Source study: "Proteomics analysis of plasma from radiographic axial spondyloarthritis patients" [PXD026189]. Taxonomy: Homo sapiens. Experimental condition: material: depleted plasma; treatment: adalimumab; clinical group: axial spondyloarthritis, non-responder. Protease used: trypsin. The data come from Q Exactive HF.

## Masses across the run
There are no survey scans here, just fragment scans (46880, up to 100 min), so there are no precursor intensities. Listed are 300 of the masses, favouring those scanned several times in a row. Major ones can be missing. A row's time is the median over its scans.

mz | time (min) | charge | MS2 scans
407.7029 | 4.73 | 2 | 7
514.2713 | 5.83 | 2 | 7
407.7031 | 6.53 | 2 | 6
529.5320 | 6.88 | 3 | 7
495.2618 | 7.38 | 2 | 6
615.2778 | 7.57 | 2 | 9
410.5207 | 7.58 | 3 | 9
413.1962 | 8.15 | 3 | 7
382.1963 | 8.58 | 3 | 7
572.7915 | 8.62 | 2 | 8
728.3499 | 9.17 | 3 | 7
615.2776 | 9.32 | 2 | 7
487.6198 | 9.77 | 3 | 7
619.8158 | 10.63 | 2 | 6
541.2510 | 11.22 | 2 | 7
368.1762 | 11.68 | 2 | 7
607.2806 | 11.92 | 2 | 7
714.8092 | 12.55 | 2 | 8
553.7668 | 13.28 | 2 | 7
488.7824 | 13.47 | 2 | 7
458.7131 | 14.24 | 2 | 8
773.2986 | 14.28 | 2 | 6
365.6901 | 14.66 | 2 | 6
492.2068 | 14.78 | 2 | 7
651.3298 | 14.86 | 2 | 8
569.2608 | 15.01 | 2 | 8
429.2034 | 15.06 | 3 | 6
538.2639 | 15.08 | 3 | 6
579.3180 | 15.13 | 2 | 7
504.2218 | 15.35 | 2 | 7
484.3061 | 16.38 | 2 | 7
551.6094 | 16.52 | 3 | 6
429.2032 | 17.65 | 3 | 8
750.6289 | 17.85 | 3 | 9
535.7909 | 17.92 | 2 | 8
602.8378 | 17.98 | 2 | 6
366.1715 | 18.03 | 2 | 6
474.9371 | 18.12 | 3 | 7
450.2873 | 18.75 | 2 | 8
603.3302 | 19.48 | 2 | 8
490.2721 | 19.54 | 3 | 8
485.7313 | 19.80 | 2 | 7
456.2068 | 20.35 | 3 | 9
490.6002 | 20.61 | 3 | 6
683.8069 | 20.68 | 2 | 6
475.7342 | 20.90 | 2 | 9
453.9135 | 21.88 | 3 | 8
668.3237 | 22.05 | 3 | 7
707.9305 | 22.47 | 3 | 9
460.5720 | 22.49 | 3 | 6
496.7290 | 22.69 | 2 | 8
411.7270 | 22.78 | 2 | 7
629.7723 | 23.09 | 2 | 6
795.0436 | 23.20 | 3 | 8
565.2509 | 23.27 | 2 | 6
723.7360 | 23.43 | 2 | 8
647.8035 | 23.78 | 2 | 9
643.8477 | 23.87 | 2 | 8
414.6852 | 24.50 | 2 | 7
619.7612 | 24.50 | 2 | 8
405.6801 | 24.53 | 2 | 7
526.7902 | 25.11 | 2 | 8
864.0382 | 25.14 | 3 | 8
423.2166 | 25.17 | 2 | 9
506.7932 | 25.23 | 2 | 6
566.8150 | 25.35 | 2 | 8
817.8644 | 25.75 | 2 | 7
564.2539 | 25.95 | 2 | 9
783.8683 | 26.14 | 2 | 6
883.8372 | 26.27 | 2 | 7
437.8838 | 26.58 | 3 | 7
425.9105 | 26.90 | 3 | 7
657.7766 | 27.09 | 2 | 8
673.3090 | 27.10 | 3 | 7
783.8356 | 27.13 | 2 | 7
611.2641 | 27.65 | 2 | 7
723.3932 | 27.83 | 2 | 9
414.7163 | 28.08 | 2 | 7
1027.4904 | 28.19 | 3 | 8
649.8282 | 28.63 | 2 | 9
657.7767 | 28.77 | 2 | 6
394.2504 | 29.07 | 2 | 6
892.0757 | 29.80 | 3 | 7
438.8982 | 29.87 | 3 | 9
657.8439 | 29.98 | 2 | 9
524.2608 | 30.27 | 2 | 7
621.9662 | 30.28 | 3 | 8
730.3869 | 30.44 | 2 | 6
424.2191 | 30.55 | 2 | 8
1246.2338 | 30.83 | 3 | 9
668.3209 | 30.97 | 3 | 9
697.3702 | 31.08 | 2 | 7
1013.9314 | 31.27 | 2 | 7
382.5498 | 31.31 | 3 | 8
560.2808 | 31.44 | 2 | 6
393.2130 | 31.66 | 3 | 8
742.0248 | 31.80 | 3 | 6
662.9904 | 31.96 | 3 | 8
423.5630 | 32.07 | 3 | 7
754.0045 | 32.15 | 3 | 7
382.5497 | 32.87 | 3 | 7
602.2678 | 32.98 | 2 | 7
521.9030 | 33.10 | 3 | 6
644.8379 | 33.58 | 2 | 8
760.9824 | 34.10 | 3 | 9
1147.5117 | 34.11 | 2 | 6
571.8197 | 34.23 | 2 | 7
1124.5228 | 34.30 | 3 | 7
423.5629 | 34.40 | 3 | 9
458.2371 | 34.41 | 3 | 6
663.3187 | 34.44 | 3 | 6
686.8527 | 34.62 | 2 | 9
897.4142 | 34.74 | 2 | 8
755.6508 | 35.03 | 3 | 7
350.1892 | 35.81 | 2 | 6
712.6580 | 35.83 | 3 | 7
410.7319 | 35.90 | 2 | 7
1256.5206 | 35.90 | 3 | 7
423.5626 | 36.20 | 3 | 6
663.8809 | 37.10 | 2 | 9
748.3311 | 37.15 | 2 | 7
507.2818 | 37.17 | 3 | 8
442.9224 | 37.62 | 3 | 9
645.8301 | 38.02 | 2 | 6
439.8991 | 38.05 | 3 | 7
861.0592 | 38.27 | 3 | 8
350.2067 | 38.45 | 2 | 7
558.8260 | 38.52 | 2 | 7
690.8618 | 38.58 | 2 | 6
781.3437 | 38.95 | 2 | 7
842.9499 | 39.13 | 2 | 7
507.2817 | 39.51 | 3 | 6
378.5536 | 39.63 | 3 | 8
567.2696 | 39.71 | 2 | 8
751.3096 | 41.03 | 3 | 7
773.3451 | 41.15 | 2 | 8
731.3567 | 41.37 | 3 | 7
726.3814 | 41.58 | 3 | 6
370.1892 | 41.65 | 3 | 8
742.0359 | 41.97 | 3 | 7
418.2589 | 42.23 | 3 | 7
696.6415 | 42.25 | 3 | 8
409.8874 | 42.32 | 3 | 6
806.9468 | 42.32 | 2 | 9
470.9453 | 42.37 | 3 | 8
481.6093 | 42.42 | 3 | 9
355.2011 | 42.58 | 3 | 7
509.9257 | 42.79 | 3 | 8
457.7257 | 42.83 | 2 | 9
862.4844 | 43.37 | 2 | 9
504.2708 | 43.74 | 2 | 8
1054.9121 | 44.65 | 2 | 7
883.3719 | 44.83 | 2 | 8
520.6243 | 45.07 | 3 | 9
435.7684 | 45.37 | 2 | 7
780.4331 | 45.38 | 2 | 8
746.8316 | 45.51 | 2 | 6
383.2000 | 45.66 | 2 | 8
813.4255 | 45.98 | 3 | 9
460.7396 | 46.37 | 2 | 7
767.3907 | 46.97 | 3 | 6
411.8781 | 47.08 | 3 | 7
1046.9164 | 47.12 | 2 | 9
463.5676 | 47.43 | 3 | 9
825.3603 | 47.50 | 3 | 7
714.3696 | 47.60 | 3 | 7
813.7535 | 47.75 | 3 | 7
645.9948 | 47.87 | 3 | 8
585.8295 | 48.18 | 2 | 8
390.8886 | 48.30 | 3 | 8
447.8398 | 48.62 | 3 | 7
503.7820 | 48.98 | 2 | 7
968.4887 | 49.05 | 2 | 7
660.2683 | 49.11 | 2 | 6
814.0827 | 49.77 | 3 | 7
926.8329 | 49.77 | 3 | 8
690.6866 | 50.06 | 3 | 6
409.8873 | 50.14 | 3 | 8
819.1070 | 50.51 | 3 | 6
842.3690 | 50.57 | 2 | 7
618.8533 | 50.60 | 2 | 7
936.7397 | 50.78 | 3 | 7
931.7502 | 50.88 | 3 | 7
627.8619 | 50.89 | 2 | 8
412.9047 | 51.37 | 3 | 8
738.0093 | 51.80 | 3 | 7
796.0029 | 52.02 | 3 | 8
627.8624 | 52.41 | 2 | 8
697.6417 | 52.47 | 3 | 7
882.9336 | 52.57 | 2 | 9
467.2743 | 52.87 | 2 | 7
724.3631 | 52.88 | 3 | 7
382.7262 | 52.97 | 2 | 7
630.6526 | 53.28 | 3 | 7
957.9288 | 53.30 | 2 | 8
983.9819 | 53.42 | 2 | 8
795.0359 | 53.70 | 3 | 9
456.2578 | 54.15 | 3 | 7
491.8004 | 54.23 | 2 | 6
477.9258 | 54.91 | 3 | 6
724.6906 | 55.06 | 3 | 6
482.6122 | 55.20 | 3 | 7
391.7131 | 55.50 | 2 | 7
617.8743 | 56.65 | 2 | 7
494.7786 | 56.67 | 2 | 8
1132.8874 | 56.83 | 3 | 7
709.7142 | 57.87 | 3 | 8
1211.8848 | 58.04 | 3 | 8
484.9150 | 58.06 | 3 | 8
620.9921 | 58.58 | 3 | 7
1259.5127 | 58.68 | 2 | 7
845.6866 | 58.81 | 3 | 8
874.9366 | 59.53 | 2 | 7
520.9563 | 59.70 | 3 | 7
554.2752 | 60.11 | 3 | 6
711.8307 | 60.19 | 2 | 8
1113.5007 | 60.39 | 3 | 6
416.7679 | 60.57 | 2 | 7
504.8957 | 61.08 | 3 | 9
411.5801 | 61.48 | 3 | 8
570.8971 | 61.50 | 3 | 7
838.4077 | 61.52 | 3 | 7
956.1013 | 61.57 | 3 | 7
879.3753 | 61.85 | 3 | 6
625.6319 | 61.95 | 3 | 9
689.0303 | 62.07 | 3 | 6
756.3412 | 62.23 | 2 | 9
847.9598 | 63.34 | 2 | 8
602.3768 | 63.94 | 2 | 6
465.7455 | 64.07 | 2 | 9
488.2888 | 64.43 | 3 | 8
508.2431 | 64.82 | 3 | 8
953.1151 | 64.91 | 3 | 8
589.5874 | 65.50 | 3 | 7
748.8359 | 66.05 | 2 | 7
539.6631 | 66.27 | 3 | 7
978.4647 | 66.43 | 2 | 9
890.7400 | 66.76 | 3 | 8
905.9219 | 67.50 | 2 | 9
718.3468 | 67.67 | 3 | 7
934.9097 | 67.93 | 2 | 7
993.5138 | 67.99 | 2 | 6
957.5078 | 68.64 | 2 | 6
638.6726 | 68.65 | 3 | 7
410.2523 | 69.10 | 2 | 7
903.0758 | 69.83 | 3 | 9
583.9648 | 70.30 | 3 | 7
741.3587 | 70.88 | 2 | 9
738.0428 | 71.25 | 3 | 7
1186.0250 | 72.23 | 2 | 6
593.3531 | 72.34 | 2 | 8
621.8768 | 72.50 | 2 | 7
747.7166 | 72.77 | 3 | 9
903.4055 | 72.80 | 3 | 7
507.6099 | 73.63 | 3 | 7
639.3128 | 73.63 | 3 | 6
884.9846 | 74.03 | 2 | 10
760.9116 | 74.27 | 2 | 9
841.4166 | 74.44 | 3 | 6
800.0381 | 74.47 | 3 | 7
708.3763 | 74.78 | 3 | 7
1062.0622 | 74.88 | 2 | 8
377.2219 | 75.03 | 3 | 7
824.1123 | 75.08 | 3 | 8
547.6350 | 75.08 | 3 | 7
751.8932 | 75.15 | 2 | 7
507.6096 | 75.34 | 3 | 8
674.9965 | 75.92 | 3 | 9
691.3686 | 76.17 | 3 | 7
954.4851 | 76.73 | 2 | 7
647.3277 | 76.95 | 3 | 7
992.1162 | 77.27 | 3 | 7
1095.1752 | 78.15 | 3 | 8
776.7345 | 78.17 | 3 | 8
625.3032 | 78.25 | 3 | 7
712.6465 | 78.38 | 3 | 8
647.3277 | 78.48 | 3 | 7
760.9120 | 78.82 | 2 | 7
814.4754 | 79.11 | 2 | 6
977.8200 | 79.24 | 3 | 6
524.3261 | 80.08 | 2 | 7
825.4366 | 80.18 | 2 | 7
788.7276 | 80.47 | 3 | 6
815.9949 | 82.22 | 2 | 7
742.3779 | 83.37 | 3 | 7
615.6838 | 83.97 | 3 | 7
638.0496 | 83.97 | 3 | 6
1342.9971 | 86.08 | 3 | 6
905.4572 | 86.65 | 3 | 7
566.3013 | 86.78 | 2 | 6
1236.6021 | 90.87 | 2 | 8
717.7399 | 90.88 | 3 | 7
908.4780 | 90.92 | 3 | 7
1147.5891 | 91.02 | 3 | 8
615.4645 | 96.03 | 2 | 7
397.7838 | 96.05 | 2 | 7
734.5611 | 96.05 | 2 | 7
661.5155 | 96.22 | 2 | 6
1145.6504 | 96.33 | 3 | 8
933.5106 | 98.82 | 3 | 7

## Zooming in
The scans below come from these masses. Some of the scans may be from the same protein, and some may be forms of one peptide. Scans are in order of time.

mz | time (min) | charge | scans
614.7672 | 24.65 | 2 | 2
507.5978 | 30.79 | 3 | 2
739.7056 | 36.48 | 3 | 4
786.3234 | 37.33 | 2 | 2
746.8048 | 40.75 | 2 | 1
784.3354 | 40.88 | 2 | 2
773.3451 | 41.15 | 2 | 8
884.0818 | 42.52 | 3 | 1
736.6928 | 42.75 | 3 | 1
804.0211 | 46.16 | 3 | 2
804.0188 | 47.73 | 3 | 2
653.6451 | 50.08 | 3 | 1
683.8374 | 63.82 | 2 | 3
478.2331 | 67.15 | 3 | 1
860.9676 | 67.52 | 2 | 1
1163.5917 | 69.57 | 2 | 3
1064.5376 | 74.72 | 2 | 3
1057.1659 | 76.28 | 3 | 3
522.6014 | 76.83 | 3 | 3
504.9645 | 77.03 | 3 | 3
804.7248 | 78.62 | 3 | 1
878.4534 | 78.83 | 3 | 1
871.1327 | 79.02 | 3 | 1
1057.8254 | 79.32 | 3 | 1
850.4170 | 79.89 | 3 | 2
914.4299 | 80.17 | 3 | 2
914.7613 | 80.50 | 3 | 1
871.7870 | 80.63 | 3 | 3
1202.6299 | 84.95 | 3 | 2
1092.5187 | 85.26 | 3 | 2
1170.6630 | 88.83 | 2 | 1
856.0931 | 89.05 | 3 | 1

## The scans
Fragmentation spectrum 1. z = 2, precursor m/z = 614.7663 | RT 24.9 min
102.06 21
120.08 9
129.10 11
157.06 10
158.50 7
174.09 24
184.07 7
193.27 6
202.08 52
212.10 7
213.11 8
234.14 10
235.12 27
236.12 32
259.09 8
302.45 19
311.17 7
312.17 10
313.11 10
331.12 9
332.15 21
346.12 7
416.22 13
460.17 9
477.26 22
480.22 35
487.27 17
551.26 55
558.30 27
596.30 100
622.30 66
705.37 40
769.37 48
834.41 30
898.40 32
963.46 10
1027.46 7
Best match: NSEEFAAAM[+15.9949]SR - 99%
From: Apolipoprotein B-100 (APOB, P04114)
Interpreted peaks: E immonium 102.06; F immonium 120.08; a2 174.09; b2-H2O 184.07; b2 202.08; internal EE 259.09; b3-H2O 313.11; b3 331.12; internal SEE 346.12; y4-CH4SO 416.22; b4 460.17; y4 480.22; y5-CH4SO 487.27; y5 551.26; y6-CH4SO 558.30; y6 622.30; y7-CH4SO 705.37; y7 769.37; y8-CH4SO 834.41; y8 898.40; y9 1027.46

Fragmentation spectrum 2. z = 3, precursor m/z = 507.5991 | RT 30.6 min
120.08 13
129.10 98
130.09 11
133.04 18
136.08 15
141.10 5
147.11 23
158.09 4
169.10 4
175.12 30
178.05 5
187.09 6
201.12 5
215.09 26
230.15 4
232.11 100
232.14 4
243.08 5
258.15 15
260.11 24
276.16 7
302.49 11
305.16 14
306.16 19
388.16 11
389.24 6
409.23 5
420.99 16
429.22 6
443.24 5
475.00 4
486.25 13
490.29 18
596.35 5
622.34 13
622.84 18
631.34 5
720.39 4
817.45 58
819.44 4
Best match: C[+57.0215]VQSTKPSLMIQ[+0.9840]K - 99%
From: Apolipoprotein B-100 (APOB, P04114)
Interpreted peaks: y1-H2O 129.10; y1-NH3 130.09; a1 133.04; y1 147.11; internal SL 201.12; internal TK 230.15; a2 232.11; y2-H2O 258.15; b2 260.11; y2 276.16; b3 388.16; y3 389.24; y7++ 409.23; internal PSLM 429.22; y11-H2O++ 622.34; y11-NH3++ 622.84; y11++ 631.34; y6 720.39; y7 817.45

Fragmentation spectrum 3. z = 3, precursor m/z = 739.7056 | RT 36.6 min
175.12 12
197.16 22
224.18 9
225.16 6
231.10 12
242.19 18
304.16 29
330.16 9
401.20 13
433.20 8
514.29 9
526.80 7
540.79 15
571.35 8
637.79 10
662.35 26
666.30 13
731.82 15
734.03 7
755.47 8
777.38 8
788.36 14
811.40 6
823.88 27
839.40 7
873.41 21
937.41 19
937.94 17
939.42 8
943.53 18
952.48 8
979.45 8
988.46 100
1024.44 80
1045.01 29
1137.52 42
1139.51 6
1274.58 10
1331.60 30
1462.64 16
Best match: KITEVALMGHLSC[+57.0215]DTKEER - 99%
From: Apolipoprotein B-100 (APOB, P04114)
Interpreted peaks: y1 175.12; b2-H2O 224.18; b2-NH3 225.16; internal TE 231.10; b2 242.19; y2 304.16; internal TEV 330.16; internal TEVA 401.20; y3 433.20; b10++ 540.79; b5 571.35; y10++ 637.79; y5 662.35; y11++ 666.30; y12++ 731.82; prec-NH3+++ 734.03; b7 755.47; y6 777.38; y13++ 788.36; y14++ 823.88; y15++ 873.41; y7 937.41; y16++ 937.94; b9 943.53; y17-H2O++ 979.45; y17++ 988.46; y8 1024.44; y18++ 1045.01; y9 1137.52; y10 1274.58; y11 1331.60; y12 1462.64

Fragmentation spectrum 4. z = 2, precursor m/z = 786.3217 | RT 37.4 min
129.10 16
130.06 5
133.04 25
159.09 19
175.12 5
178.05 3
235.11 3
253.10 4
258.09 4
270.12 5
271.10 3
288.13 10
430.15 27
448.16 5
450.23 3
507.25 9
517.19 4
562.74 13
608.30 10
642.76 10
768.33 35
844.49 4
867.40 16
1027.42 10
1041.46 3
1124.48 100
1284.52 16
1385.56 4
Best match: WTC[+57.0215]PC[+57.0215]VC[+57.0215]TGSSTR - 99%
From: von Willebrand factor (VWF, P04275)
Interpreted peaks: C(cam) immonium 133.04; W immonium 159.09; y1 175.12; internal C[+57.0215]P 258.09; b2-H2O 270.12; b2 288.13; b3-H2O 430.15; b3 448.16; y4 450.23; y5 507.25; internal C[+57.0215]PC[+57.0215]V 517.19; y10++ 562.74; y6 608.30; y11++ 642.76; y7 768.33; y8 867.40; y9 1027.42; y10 1124.48; y11 1284.52; y12 1385.56

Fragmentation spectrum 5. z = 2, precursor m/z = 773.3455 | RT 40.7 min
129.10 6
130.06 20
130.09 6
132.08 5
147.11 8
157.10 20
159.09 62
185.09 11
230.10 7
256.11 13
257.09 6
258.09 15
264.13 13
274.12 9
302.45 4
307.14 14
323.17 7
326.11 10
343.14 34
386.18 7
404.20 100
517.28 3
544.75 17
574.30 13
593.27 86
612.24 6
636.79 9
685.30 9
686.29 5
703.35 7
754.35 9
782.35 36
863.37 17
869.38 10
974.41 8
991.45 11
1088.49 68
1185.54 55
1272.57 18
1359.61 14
Best match: WSSPPQC[+57.0215]EGLPC[+57.0215]K - 99%
From: Complement factor H (CFH, P08603)
Interpreted peaks: y1-H2O 129.10; y1-NH3 130.09; y1 147.11; internal SP-CO 157.10; W immonium 159.09; internal SP 185.09; internal PC[+57.0215]-CO 230.10; b2-H2O 256.11; internal PC[+57.0215] 258.09; b2 274.12; y2 307.14; internal PPQ 323.17; b3-H2O 343.14; y3-H2O 386.18; y3 404.20; y4 517.28; y9++ 544.75; y5 574.30; y10++ 593.27; internal PPQC[+57.0215]E 612.24; y11++ 636.79; internal PQC[+57.0215]EGL 685.30; y6 703.35; y7 863.37; y8-NH3 974.41; y9 1088.49; y10 1185.54; y11 1272.57; y12 1359.61

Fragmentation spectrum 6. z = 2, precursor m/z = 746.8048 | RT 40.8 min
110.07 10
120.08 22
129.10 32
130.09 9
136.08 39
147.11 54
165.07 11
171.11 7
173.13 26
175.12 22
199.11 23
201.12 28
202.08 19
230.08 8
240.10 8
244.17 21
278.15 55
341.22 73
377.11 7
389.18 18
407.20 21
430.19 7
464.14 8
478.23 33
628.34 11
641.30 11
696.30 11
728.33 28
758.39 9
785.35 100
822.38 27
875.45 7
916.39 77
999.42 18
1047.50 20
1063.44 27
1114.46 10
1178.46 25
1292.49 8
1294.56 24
Best match: LSNDM[+15.9949]MGSYAEMK - 90%
From: Apolipoprotein B-100 (APOB, P04114)
Interpreted peaks: y1-H2O 129.10; y1-NH3 130.09; Y immonium 136.08; y1 147.11; a2 173.13; b2 201.12; internal SN 202.08; internal ND 230.08; y2 278.15; internal NDM[+15.9949] 377.11; y3-H2O 389.18; y3 407.20; b4 430.19; internal SNDM[+15.9949] 464.14; y4 478.23; y5 641.30; y6 728.33; y7 785.35; y8 916.39; y9-CH4SO 999.42; y9 1063.44; y10-CH4SO 1114.46; y10 1178.46; y11 1292.49

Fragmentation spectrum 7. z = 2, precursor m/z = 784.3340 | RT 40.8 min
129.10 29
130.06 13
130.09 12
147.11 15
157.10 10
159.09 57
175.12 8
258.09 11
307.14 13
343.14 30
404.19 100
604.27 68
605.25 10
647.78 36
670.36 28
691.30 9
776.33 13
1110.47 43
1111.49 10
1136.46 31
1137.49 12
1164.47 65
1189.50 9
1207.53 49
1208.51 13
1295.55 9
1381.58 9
Relative to scan 5, this peptide measures about 21.98 Da heavier. Shared peaks include that scan's y1, y2 and y3. Moved by the same mass, divided by the ion's charge: that scan's y9 to 1110.47, y10 to 1207.53, y10++ to 604.27, y11++ to 647.78, y12 to 1381.58.
Best match: WSSPPQC[+57.0215]EGLPC[+57.0215]K + a sodium ion in place of a proton (+21.982 Da) (site open) - 90%
From: Complement factor H (CFH, P08603)
Interpreted peaks: y1-H2O 129.10; y1-NH3 130.09; y1 147.11; W immonium 159.09; internal PC[+57.0215] 258.09; y2 307.14; b3-H2O 343.14; y3 404.19; y10++ 604.27; y11++ 647.78; y12++ 691.30; y9 1110.47; b10 1164.47; y10-H2O 1189.50; y10 1207.53; y12 1381.58

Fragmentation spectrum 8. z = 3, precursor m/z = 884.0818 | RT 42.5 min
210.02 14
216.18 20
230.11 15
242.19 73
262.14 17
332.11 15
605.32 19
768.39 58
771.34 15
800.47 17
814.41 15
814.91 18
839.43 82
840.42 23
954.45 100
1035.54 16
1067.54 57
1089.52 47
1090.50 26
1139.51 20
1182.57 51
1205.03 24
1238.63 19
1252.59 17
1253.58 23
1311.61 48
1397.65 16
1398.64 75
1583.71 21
Best match: LKTQFNNNEYSQ[+0.9840]DLDAYNTKDK - 40% or LKTQ[+0.9840]FNNNEYSQDLDAYNTKDK - 15% or LKTQFN[+0.9840]NNEYSQDLDAYNTKDK - 10% or LKTQFNN[+0.9840]NEYSQDLDAYNTKDK - 10%
From: Apolipoprotein B-100 (APOB, P04114)
Interpreted peaks for the leading candidate: internal TQ 230.11; b2 242.19; y2 262.14; internal SQ[+0.9840]D 332.11; y5 605.32; y6 768.39; y7 839.43; y8 954.45; y9 1067.54; b9 1089.52; y10 1182.57; y20++ 1205.03; b10 1252.59; y11 1311.61; y12 1398.64; b13 1583.71

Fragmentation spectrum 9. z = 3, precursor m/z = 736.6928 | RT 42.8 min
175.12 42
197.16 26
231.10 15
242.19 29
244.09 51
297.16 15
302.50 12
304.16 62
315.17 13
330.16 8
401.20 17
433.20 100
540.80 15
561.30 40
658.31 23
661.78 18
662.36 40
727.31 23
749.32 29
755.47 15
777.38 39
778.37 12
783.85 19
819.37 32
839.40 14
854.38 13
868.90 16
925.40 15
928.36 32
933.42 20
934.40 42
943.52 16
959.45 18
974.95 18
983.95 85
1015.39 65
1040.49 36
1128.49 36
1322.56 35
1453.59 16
Against scan 3, this peptide measures about 9.04 Da lighter. Shared peaks include that scan's b7, b9, b10++, y1, y2, y3, y5 and y6. Shifted by that mass, divided by the ion's charge: that scan's y7 to 928.36, y8 to 1015.39, y9 to 1128.49, y11 to 1322.56, y11++ to 661.78.
Best match: KITEVALMGHLSC[+47.9847]DTKEER - 90%
From: Apolipoprotein B-100 (APOB, P04114)
Interpreted peaks: y1 175.12; internal TE 231.10; b2 242.19; y2 304.16; internal TEV 330.16; internal TEVA 401.20; y3 433.20; b10++ 540.80; y4 561.30; y11++ 661.78; y5 662.36; y12++ 727.31; b7 755.47; y6 777.38; y13++ 783.85; y14++ 819.37; y15++ 868.90; y7 928.36; y16++ 933.42; b9 943.52; y17-H2O++ 974.95; y17++ 983.95; y8 1015.39; y18++ 1040.49; y9 1128.49; y11 1322.56; y12 1453.59

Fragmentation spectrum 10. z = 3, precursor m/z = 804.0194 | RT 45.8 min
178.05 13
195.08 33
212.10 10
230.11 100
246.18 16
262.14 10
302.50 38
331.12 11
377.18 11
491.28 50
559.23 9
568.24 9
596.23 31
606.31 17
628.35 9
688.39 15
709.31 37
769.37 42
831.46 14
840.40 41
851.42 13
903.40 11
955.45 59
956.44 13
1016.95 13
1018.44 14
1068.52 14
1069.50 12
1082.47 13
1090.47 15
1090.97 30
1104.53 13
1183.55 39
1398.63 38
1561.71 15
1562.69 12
Best match: TQFNNNEYSQDLDAYN[+0.9840]TKDK picked at isotope +1 - 80%
From: Apolipoprotein B-100 (APOB, P04114), if the peptide is right
Interpreted peaks: b2-H2O 212.10; b2 230.11; y2 262.14; internal SQD 331.12; b3 377.18; y4 491.28; y5 606.31; y6 769.37; y7 840.40; y8 955.45; y17++ 1016.95; y9 1068.52; y18++ 1090.47; y18++ isotope 1090.97; y10 1183.55; y12 1398.63; y13 1561.71

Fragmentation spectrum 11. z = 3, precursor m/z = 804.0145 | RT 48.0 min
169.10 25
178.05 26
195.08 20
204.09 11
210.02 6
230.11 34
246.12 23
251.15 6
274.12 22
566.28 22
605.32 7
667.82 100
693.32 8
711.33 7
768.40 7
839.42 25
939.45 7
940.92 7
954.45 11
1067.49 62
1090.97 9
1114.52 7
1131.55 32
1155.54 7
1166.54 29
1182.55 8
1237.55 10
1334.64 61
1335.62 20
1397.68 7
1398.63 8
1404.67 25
Best match: TQFNNN[+0.9840]EYSQ[+0.9840]DLDAYNTKDK - 25% or TQFN[+0.9840]NNEYSQ[+0.9840]DLDAYNTKDK - 25% or TQFNN[+0.9840]NEYSQ[+0.9840]DLDAYNTKDK - 25%
From: Apolipoprotein B-100 (APOB, P04114), if the peptide is right
Interpreted peaks for the leading candidate: b2 230.11; y5 605.32; y7 839.42; y8 954.45; y18++ 1090.97; y10 1182.55; y12 1398.63

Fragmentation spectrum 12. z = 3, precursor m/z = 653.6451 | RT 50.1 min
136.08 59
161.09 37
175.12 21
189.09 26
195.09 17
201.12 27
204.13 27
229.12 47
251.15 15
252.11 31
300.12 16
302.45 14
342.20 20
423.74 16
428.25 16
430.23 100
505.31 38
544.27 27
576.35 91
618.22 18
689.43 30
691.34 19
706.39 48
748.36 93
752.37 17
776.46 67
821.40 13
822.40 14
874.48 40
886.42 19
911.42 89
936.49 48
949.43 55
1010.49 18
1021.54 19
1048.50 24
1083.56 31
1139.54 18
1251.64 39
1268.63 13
Best match: TSQ[+0.9840]C[+57.0215]TLKEVYGFNPEGK - 98%
From: Apolipoprotein B-100 (APOB, P04114)
Interpreted peaks: Y immonium 136.08; a2 161.09; b2 189.09; internal EV-CO 201.12; y2 204.13; internal EV 229.12; b3-H2O 300.12; y4 430.23; y5 544.27; y6 691.34; y7 748.36; y14++ 821.40; y8 911.42; b8 949.43; y9 1010.49; b9 1048.50; y10 1139.54

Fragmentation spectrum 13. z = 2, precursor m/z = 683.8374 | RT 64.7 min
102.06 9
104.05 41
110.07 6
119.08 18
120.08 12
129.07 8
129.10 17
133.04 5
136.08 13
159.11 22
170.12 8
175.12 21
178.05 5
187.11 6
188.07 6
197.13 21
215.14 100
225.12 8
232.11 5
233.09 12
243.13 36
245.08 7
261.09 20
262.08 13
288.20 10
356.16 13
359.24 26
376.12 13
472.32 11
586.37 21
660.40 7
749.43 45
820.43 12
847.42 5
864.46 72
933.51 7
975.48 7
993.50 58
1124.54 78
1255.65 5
Best match: EIMEN[+0.9840]YNIALR - 99%
From: Complement factor H (CFH, P08603) (or a close relative)
Interpreted peaks: a1 102.06; M immonium 104.05; Y immonium 136.08; y1 175.12; a2 215.14; b2-H2O 225.12; internal ME-CO 233.09; b2 243.13; internal EN[+0.9840] 245.08; internal ME 261.09; y2 288.20; b3-H2O 356.16; y3 359.24; internal MEN[+0.9840] 376.12; y4 472.32; y5 586.37; y6 749.43; y7-NH3 847.42; y7 864.46; y8-H2O 975.48; y8 993.50; y9 1124.54

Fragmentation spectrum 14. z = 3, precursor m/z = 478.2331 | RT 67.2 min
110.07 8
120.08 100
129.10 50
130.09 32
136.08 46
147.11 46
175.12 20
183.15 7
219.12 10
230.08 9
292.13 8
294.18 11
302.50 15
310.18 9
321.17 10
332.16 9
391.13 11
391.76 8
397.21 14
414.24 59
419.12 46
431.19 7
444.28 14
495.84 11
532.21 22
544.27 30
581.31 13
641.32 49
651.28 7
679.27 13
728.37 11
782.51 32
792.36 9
Best match: EQHLFLPFSYK with an aluminium ion in place of three protons (+23.958 Da); the site is not settled - 90%
From: Apolipoprotein B-100 (APOB, P04114)
Interpreted peaks: H immonium 110.07; F immonium 120.08; y1-H2O 129.10; y1-NH3 130.09; Y immonium 136.08; y1 147.11; y2 310.18; y5++ 321.17; internal PFS 332.16; a3 391.13; y3 397.21; b3 419.12; b4 532.21; y4 544.27; y5 641.32; a5 651.28; b5 679.27; b6 792.36

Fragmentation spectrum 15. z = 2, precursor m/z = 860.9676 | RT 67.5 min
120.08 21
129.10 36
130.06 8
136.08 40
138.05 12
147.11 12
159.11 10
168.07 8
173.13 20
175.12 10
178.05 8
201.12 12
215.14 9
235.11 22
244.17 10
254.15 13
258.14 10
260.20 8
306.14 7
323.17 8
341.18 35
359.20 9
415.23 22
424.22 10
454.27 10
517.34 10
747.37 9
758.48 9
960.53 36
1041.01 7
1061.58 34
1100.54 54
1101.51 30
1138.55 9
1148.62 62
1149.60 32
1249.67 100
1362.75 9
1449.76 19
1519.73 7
Best match: GTLSLTSTSDLQSGIIK - 99%
From: Apolipoprotein B-100 (APOB, P04114)
Interpreted peaks: y1-H2O 129.10; y1 147.11; internal LS-CO 173.13; internal LS 201.12; internal TL 215.14; a3 244.17; b3-H2O 254.15; internal SGI 258.14; y2 260.20; b4-H2O 341.18; b4 359.20; b5-H2O 454.27; y5 517.34; y7 758.48; y9 960.53; y10 1061.58; y11 1148.62; y12 1249.67; y13 1362.75; y14 1449.76

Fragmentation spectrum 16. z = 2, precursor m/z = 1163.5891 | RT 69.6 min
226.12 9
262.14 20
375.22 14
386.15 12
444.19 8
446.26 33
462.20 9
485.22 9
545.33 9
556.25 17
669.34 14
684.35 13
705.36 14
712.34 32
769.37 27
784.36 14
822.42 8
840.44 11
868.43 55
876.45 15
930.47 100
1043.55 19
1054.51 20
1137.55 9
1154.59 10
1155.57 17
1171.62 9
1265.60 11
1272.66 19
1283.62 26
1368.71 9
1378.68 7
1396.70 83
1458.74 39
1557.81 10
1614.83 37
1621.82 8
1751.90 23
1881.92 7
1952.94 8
Best match: SITC[+57.0215]IHGVWTQLPQC[+57.0215]VAIDK - 99%
From: Complement factor H (CFH, P08603)
Interpreted peaks: internal PQ 226.12; y2 262.14; y3 375.22; internal PQC[+57.0215] 386.15; b4-H2O 444.19; y4 446.26; b4 462.20; internal PQC[+57.0215]V 485.22; y5 545.33; internal PQC[+57.0215]VA 556.25; internal PQC[+57.0215]VAI 669.34; a6 684.35; y6 705.36; b6 712.34; b7 769.37; a8 840.44; b8 868.43; y15++ 876.45; y8 930.47; y9 1043.55; b9 1054.51; b10-H2O 1137.55; prec-H2O++ 1154.59; y10 1171.62; b11-H2O 1265.60; y11 1272.66; b11 1283.62; a12 1368.71; b12 1396.70; y12 1458.74; y13 1557.81; y14 1614.83; b14 1621.82; y15 1751.90

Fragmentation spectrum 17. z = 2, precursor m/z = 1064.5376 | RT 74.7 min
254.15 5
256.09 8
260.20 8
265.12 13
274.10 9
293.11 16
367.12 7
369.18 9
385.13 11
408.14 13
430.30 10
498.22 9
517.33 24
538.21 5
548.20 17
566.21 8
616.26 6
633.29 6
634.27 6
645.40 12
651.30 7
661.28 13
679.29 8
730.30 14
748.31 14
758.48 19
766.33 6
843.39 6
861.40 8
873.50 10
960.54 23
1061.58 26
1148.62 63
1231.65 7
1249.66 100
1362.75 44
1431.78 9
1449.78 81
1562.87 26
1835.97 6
Compared with scan 15, the neutral mass is about 407.14 Da heavier. Recurring here: scan 15's y5, y7, y9, y10, y11, y12, y13 and y14. Moved by the same mass: scan 15's b4 to 766.33 (b7 here).
Best match: YEDGTLSLTSTSDLQSGIIK - 99%
From: Apolipoprotein B-100 (APOB, P04114)
Interpreted peaks: internal DGT-H2O 256.09; y2 260.20; a2 265.12; internal DGT 274.10; b2 293.11; b3 408.14; y4 430.30; y5 517.33; a5 538.21; b5-H2O 548.20; b5 566.21; y6 645.40; a6 651.30; b6-H2O 661.28; b6 679.29; b7-H2O 748.31; y7 758.48; b7 766.33; b8-H2O 861.40; y8 873.50; y9 960.54; y10 1061.58; y11 1148.62; y12-H2O 1231.65; y12 1249.66; y13 1362.75; y14-H2O 1431.78; y14 1449.78; y15 1562.87; y18 1835.97

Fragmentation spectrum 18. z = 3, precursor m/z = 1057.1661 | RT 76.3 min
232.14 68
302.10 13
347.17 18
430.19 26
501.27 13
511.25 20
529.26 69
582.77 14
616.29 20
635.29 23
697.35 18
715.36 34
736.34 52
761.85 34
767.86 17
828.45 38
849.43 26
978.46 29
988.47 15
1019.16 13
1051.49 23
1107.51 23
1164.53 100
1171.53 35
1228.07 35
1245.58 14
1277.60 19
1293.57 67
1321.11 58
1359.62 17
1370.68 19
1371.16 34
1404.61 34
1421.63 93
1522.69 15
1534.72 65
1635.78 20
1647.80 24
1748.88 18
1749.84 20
Best match: DGEKVSVLC[+57.0215]QENYLIQEGEEITC[+57.0215]KDGR - 99%
From: Complement factor H (CFH, P08603)
Interpreted peaks: y2 232.14; b3 302.10; y3 347.17; b4 430.19; a5 501.27; b5-H2O 511.25; b5 529.26; y10++ 582.77; b6 616.29; y5 635.29; b7-H2O 697.35; b7 715.36; y6 736.34; b13++ 761.85; y13++ 767.86; b8 828.45; y7 849.43; y8 978.46; b9 988.47; prec-NH3+++ 1051.49; y9 1107.51; y10 1164.53; y19++ 1171.53; y20++ 1228.07; b11 1245.58; y21++ 1277.60; y11 1293.57; y22++ 1321.11; b12 1359.62; y12-NH3 1404.61; y12 1421.63; b13 1522.69; y13 1534.72; b14 1635.78; y14 1647.80; b15 1748.88

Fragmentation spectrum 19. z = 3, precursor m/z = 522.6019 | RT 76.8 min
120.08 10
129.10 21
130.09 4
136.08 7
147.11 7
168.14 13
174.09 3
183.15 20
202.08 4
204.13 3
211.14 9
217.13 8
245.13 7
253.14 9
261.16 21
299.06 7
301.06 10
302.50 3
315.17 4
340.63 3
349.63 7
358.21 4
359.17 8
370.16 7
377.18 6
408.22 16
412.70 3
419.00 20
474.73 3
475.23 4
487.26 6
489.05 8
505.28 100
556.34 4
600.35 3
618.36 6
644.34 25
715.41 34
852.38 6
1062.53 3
Best match: NSLKIEIPLPFGGK, carrying an iron(III) ion in place of three protons (+52.911 Da) at an undetermined site - 90%
From: Apolipoprotein B-100 (APOB, P04114)
Interpreted peaks: F immonium 120.08; y1-H2O 129.10; y1-NH3 130.09; y1 147.11; a2 174.09; internal IP-CO 183.15; b2 202.08; y2 204.13; internal IP 211.14; internal PF-CO 217.13; internal PF 245.13; y5++ 253.14; y3 261.16; b3 315.17; y7++ 358.21; internal PFGG 359.17; y4 408.22; b8++ 474.73; y5 505.28; b5 556.34; y6 618.36; y7 715.41

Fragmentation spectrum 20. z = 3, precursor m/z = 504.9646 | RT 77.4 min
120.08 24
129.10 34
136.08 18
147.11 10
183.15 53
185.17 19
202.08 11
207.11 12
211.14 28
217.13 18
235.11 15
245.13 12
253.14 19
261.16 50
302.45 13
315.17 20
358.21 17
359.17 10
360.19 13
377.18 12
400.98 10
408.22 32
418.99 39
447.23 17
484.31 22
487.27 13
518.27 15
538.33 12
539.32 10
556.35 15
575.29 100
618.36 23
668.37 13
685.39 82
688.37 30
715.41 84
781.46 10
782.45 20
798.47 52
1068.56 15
Against scan 19, this peptide measures about 52.91 Da lighter. The peaks in common include scan 19's b5, y1, y3, y4, y5++, y6, y7 and y7++.
Best match: NSLKIEIPLPFGGK - 99%
From: Apolipoprotein B-100 (APOB, P04114)
Interpreted peaks: F immonium 120.08; y1-H2O 129.10; y1 147.11; internal IP-CO 183.15; b2 202.08; internal IP 211.14; internal PF-CO 217.13; internal PF 245.13; y5++ 253.14; y3 261.16; b3 315.17; y7++ 358.21; internal PFGG 359.17; y4 408.22; internal LKIE 484.31; b5-H2O 538.33; b5-NH3 539.32; b5 556.35; y6 618.36; b6-NH3 668.37; b6 685.39; y7 715.41; b7 798.47

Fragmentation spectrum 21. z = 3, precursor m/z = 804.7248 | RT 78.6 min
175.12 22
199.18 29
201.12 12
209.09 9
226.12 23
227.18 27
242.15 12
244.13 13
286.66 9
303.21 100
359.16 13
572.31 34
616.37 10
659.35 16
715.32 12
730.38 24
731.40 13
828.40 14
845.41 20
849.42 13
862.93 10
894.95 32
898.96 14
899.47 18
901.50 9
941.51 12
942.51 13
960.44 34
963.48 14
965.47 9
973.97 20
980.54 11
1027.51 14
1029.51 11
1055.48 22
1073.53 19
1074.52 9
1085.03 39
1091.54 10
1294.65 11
Best match: unknown

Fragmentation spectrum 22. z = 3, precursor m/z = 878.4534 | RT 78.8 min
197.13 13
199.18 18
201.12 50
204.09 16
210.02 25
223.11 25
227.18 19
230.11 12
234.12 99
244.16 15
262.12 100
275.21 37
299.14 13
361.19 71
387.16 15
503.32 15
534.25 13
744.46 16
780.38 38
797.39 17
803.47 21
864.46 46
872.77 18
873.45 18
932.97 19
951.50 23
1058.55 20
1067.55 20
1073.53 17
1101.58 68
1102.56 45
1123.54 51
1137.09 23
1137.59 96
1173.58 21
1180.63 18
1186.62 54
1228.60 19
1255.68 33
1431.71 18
Best match: NFVASHIANILNSEELDIQDLKK, carrying a sodium ion in place of a proton (+21.982 Da) at an undetermined site - 40%
From: Apolipoprotein B-100 (APOB, P04114), if the peptide is right
Interpreted peaks: internal IL-CO 199.18; internal IL 227.18; a2 234.12; b2 262.12; y2 275.21; b3 361.19; y4 503.32; y6 744.46; prec-NH3+++ 872.77; y16++ 932.97; b10 1067.55; y19++ 1101.58; b20++ 1123.54; y20++ 1137.09; b11 1180.63; y21++ 1186.62

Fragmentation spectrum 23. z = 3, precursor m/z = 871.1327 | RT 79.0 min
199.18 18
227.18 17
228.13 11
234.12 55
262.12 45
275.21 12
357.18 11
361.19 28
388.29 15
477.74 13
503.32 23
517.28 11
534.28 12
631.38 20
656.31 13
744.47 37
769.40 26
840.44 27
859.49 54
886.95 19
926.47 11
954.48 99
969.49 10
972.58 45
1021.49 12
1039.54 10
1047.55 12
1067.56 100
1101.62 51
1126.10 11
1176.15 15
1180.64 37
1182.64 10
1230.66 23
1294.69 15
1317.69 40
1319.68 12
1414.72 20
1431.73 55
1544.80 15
Best match: NFVASHIANILNSEELDIQDLKK - 99%
From: Apolipoprotein B-100 (APOB, P04114)
Interpreted peaks: internal IL-CO 199.18; internal IL 227.18; internal NI 228.13; a2 234.12; b2 262.12; y2 275.21; internal DIQ 357.18; b3 361.19; y3 388.29; b9++ 477.74; y4 503.32; b10++ 534.28; y5 631.38; b6 656.31; y6 744.47; b7 769.40; b8 840.44; y7 859.49; b9 954.48; y8 972.58; b10 1067.56; y9 1101.62; y20++ 1126.10; b11 1180.64; y10 1230.66; b12 1294.69; y11 1317.69; y12-NH3 1414.72; y12 1431.73; y13 1544.80

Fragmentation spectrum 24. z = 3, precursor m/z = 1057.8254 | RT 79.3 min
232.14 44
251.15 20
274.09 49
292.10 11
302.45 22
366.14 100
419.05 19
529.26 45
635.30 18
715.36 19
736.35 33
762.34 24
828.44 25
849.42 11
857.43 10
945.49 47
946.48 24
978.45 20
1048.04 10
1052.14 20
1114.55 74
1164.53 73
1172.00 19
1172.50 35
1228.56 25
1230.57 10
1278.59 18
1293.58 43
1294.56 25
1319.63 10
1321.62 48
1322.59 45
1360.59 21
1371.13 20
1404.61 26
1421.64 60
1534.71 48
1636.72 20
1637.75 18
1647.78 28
Best match: DGEKVSVLC[+57.0215]QEN[+0.9840]YLIQEGEEITC[+57.0215]KDGR picked at isotope +1 - 60% or DGEKVSVLC[+57.0215]Q[+0.9840]ENYLIQEGEEITC[+57.0215]KDGR picked at isotope +1 - 30%
From: Complement factor H (CFH, P08603)
Interpreted peaks for the leading candidate: y2 232.14; b5 529.26; y5 635.30; b7 715.36; y6 736.35; b13++ 762.34; b8 828.44; y7 849.42; y8 978.45; y10 1164.53; y19++ 1172.00; y19++ isotope 1172.50; y20++ 1228.56; y11 1293.58; y22++ 1321.62; b12 1360.59; y23++ 1371.13; y12-NH3 1404.61; y12 1421.64; y13 1534.71; y14 1647.78

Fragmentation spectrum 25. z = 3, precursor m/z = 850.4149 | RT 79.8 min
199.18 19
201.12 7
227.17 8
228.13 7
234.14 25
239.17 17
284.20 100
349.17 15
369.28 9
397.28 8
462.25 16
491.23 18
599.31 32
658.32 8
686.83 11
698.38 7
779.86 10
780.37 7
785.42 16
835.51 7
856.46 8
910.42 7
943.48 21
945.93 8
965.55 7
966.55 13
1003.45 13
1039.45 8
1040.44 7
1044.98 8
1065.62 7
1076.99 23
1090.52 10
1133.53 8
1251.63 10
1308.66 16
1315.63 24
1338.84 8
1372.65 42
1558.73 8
Best match: GLLIFDASSSWGPQM[+15.9949]SASVHLDSK - 99%
From: Apolipoprotein B-100 (APOB, P04114)
Interpreted peaks: internal LL-CO 199.18; internal LL 227.17; y2 234.14; b3 284.20; y3 349.17; a4 369.28; b4 397.28; y4 462.25; y5 599.31; y12++ 658.32; y13++ 686.83; y6 698.38; y14++ 779.86; y7 785.42; y8 856.46; y17++ 910.42; y9 943.48; y18++ 945.93; y19++ 1003.45; y20-CH4SO++ 1044.98; y20++ 1076.99; y10 1090.52; y21++ 1133.53; y12-CH4SO 1251.63; y13-CH4SO 1308.66; y12 1315.63; y13 1372.65; y14 1558.73

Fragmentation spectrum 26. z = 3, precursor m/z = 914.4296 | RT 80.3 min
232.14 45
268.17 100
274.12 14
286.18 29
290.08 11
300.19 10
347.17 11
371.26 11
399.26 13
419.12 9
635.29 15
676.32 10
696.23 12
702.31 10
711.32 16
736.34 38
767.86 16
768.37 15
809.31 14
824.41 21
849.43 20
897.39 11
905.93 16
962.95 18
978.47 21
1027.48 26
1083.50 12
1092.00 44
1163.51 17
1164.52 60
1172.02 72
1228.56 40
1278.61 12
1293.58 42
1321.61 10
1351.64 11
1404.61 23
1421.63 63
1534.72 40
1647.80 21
Compared with scan 18, the neutral mass is about 428.21 Da lighter. Shared peaks include scan 18's y7, y8, y10, y11, y12, y13, y13++ and y14.
Best match: VSVLC[+57.0215]Q[+0.9840]ENYLIQEGEEITC[+57.0215]KDGR - 99%
From: Complement factor H (CFH, P08603)
Interpreted peaks: y2 232.14; b3-H2O 268.17; internal LC[+57.0215] 274.12; b3 286.18; internal C[+57.0215]Q[+0.9840] 290.08; internal SVL 300.19; y3 347.17; a4 371.26; b4 399.26; internal C[+57.0215]Q[+0.9840]E 419.12; y5 635.29; y12-H2O++ 702.31; y12++ 711.32; y6 736.34; y13++ 767.86; y14++ 824.41; y7 849.43; y15++ 905.93; y16++ 962.95; y8 978.47; y17++ 1027.48; y18-NH3++ 1083.50; y18++ 1092.00; y19-NH3++ 1163.51; y10 1164.52; y19++ 1172.02; y20++ 1228.56; y11 1293.58; y22++ 1321.61; y12-NH3 1404.61; y12 1421.63; y13 1534.72; y14 1647.80

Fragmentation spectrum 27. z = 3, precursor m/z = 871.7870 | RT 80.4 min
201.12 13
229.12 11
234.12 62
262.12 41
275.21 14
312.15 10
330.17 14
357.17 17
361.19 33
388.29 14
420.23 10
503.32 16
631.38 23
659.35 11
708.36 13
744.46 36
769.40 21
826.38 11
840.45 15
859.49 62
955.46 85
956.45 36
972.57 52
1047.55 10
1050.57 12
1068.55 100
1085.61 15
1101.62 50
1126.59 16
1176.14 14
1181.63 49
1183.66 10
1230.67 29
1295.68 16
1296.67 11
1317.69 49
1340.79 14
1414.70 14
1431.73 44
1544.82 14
Best match: NFVASHIAN[+0.9840]ILNSEELDIQDLKK picked at isotope +1 - 90%
From: Apolipoprotein B-100 (APOB, P04114)
Interpreted peaks: internal N[+0.9840]I-CO 201.12; internal N[+0.9840]I 229.12; a2 234.12; b2 262.12; y2 275.21; internal DIQ 357.17; b3 361.19; y3 388.29; y4 503.32; y5 631.38; y11++ 659.35; y6 744.46; b7 769.40; b8 840.45; y7 859.49; b9 955.46; y8 972.57; y18++ 1047.55; b10 1068.55; y9 1101.62; y20++ 1126.59; y21++ 1176.14; b11 1181.63; y10 1230.67; b12 1295.68; y11 1317.69; y12-NH3 1414.70; y12 1431.73; y13 1544.82

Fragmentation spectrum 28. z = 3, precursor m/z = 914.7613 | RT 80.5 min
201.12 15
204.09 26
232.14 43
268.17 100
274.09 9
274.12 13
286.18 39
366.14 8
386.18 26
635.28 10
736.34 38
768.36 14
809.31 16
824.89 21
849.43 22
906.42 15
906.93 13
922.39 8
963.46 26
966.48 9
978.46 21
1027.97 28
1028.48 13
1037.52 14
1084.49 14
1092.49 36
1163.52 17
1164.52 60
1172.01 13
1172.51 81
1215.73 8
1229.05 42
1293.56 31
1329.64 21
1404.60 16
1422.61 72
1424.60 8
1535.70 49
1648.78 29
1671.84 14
Compared with scan 26, this peptide measures about 1.00 Da heavier. The peaks in common include that scan's b3, y2, y5, y6, y7, y8, y10 and y11. Moved by the same mass, divided by the ion's charge: that scan's y12 to 1422.61, y13 to 1535.70, y13++ to 768.36, y14 to 1648.78, y14++ to 824.89.
Best match: VSVLC[+57.0215]Q[+0.9840]ENYLIQ[+0.9840]EGEEITC[+57.0215]KDGR - 95%
From: Complement factor H (CFH, P08603)
Interpreted peaks: y2 232.14; b3-H2O 268.17; internal LC[+57.0215] 274.12; b3 286.18; y5 635.28; y6 736.34; y13++ 768.36; y14++ 824.89; y7 849.43; y15++ 906.42; y16++ 963.46; y8 978.46; y17++ 1027.97; y18++ 1092.49; y19-H2O++ 1163.52; y10 1164.52; y19++ 1172.51; y20++ 1229.05; y11 1293.56; y12-H2O 1404.60; y12 1422.61; y13 1535.70; y14 1648.78

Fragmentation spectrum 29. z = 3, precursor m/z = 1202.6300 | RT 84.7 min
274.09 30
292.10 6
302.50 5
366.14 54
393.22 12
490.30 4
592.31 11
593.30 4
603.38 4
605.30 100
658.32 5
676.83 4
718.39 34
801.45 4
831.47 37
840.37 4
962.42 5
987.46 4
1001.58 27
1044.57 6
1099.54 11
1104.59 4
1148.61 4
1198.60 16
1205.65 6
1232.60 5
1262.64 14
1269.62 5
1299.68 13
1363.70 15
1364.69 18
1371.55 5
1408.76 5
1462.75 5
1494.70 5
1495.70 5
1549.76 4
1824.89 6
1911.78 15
Best match: LEVANMQAELVAKPSVSVEFVTNM[+15.9949]GIIIPDFAR picked at isotope +1 - 90%
From: Apolipoprotein B-100 (APOB, P04114)
Interpreted peaks: y3 393.22; y5 605.30; b6 658.32; y6 718.39; y7 831.47; y9 1001.58; b10 1099.54; y20++ 1104.59; y10 1148.61; b11 1198.60; y11 1262.64; y12 1363.70; y12 isotope 1364.69; y13 1462.75

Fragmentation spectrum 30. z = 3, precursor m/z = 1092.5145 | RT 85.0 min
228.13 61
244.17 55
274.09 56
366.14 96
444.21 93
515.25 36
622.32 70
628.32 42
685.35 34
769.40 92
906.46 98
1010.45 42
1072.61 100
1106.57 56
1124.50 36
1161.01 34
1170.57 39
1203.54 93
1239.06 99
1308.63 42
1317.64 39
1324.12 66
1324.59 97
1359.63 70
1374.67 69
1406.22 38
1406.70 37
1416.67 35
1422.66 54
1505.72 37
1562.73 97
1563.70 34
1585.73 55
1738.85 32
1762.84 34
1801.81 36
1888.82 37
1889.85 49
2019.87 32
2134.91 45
Best match: LNTDIAGLASAIDMSTN[+0.9840]YNSDSLHFSNVFR picked at isotope +1 - 90%
From: Apolipoprotein B-100 (APOB, P04114)
Interpreted peaks: b2 228.13; b4 444.21; y5 622.32; b6 628.32; b7 685.35; y6 769.40; y7 906.46; y17++ 1010.45; y9 1106.57; y19++ 1124.50; y21++ 1203.54; y22++ 1239.06; y11 1308.63; y24++ 1324.12; y25++ 1359.63; y12 1422.66; y13 1585.73; y15 1801.81; y16 1888.82; y17 2019.87; y18 2134.91

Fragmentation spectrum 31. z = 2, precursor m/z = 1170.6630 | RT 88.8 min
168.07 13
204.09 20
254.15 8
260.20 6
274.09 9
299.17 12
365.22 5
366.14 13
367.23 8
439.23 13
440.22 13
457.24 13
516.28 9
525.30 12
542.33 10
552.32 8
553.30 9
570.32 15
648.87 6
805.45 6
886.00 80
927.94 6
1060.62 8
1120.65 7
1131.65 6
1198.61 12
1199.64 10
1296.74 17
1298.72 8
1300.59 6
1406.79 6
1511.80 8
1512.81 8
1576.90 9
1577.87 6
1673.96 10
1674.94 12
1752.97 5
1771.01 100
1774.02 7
Best match: NALTGLPPGLFQASATLDTLVLK - 90%
From: Leucine-rich alpha-2-glycoprotein (LRG1, P02750)
Interpreted peaks: y2 260.20; b3 299.17; internal GLPP 365.22; b5-H2O 439.23; b5-NH3 440.22; b5 457.24; a6 542.33; b6-H2O 552.32; b6-NH3 553.30; b6 570.32; y17++ 886.00; y10 1060.62; y11 1131.65; y13 1406.79; y15 1576.90; y16 1673.96; y17-H2O 1752.97; y17 1771.01

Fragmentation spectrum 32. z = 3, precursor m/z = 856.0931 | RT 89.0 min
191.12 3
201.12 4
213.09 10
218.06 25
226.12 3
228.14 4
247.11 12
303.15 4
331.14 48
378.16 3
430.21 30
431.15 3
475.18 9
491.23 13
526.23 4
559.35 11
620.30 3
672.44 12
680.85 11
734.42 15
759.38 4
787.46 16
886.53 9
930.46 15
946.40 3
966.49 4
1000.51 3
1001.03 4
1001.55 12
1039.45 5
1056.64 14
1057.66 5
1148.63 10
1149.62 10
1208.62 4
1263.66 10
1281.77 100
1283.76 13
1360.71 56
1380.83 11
Best match: Q[+0.9840]SMTLSSEVQIPDFDVDLGTILR picked at isotope +1 - 30% or Q[+0.9840]SMTLSSEVQ[+0.9840]IPDFDVDLGTILR - 25% or QSMTLSSEVQ[+0.9840]IPDFDVDLGTILR picked at isotope +1 - 25%
From: Apolipoprotein B-100 (APOB, P04114)
Interpreted peaks for the leading candidate: b4-H2O 431.15; internal PDFD 475.18; y5 559.35; y6 672.44; y12++ 680.85; y7 787.46; y8 886.53; b9-H2O 946.40; y9 1001.55; y10 1148.63; y11 1263.66; y12 1360.71

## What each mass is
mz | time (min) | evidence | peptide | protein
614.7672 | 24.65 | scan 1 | NSEEFAAAM[+15.9949]SR | APOB
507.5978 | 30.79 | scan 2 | C[+57.0215]VQSTKPSLMIQ[+0.9840]K | APOB
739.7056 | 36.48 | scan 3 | KITEVALMGHLSC[+57.0215]DTKEER | APOB
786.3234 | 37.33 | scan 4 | WTC[+57.0215]PC[+57.0215]VC[+57.0215]TGSSTR | VWF
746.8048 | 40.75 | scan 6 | LSNDM[+15.9949]MGSYAEMK | APOB
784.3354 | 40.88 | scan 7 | WSSPPQC[+57.0215]EGLPC[+57.0215]K with a sodium ion in place of a proton (+21.982 Da); the site is not settled | CFH
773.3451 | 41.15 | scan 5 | WSSPPQC[+57.0215]EGLPC[+57.0215]K | CFH
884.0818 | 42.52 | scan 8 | LKTQFNNNEYSQ[+0.9840]DLDAYNTKDK (site uncertain) | APOB
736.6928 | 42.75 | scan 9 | KITEVALMGHLSC[+47.9847]DTKEER | APOB
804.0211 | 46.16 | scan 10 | TQFNNNEYSQDLDAYN[+0.9840]TKDK picked at isotope +1 (uncertain) | APOB, if the peptide is right
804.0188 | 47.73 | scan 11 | TQFNNN[+0.9840]EYSQ[+0.9840]DLDAYNTKDK (only a guess) | APOB, if the peptide is right
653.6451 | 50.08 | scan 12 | TSQ[+0.9840]C[+57.0215]TLKEVYGFNPEGK | APOB
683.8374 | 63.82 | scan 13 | EIMEN[+0.9840]YNIALR | CFH (or a close relative)
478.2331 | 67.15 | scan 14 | EQHLFLPFSYK plus an aluminium ion in place of three protons (+23.958 Da), site not determined | APOB
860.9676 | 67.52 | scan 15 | GTLSLTSTSDLQSGIIK | APOB
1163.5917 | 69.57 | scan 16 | SITC[+57.0215]IHGVWTQLPQC[+57.0215]VAIDK | CFH
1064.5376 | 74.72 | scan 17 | YEDGTLSLTSTSDLQSGIIK | APOB
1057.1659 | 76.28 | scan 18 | DGEKVSVLC[+57.0215]QENYLIQEGEEITC[+57.0215]KDGR | CFH
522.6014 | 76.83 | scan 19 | NSLKIEIPLPFGGK and an iron(III) ion in place of three protons (+52.911 Da), position not fixed by the fragments | APOB
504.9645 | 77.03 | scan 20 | NSLKIEIPLPFGGK | APOB
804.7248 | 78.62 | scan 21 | unassigned | -
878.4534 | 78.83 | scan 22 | NFVASHIANILNSEELDIQDLKK + a sodium ion in place of a proton (+21.982 Da) (site open) (only a guess) | APOB, if the peptide is right
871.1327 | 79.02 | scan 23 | NFVASHIANILNSEELDIQDLKK | APOB
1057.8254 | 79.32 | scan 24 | DGEKVSVLC[+57.0215]QEN[+0.9840]YLIQEGEEITC[+57.0215]KDGR picked at isotope +1 (uncertain) | CFH
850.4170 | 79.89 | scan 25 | GLLIFDASSSWGPQM[+15.9949]SASVHLDSK | APOB
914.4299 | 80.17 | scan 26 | VSVLC[+57.0215]Q[+0.9840]ENYLIQEGEEITC[+57.0215]KDGR | CFH
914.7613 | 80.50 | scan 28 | VSVLC[+57.0215]Q[+0.9840]ENYLIQ[+0.9840]EGEEITC[+57.0215]KDGR | CFH
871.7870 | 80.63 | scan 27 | NFVASHIAN[+0.9840]ILNSEELDIQDLKK picked at isotope +1 | APOB
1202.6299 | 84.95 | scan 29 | LEVANMQAELVAKPSVSVEFVTNM[+15.9949]GIIIPDFAR picked at isotope +1 | APOB
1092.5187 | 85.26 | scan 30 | LNTDIAGLASAIDMSTN[+0.9840]YNSDSLHFSNVFR picked at isotope +1 | APOB
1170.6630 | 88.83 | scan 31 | NALTGLPPGLFQASATLDTLVLK | LRG1
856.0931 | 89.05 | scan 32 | Q[+0.9840]SMTLSSEVQIPDFDVDLGTILR picked at isotope +1 (uncertain) | APOB

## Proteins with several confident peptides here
- Scans 1, 2, 3, 6, 8, 9, 12, 14, 15, 17, 19, 20, 23, 25, 27, 29, 30 and 32: 15 peptides of Apolipoprotein B-100 (APOB, P04114). These scans cover residues 94-110, 118-128, 263-273, 513-525, 591-613, 864-896, 1056-1078, 1100-1118, 1292-1305, 1451-1474, 1537-1556, 1738-1750, 1868-1897 and 1983-2004 of its 4563 residues. Scans 10, 11 and 22 may belong here too.
- Scans 5, 7, 13, 16, 18, 24, 26 and 28: 5 peptides of Complement factor H (CFH, P08603). These scans cover residues 730-749, 831-857, 920-932 and 1172-1182 of its 1231 residues. 1 of the peptides could also come from a close relative.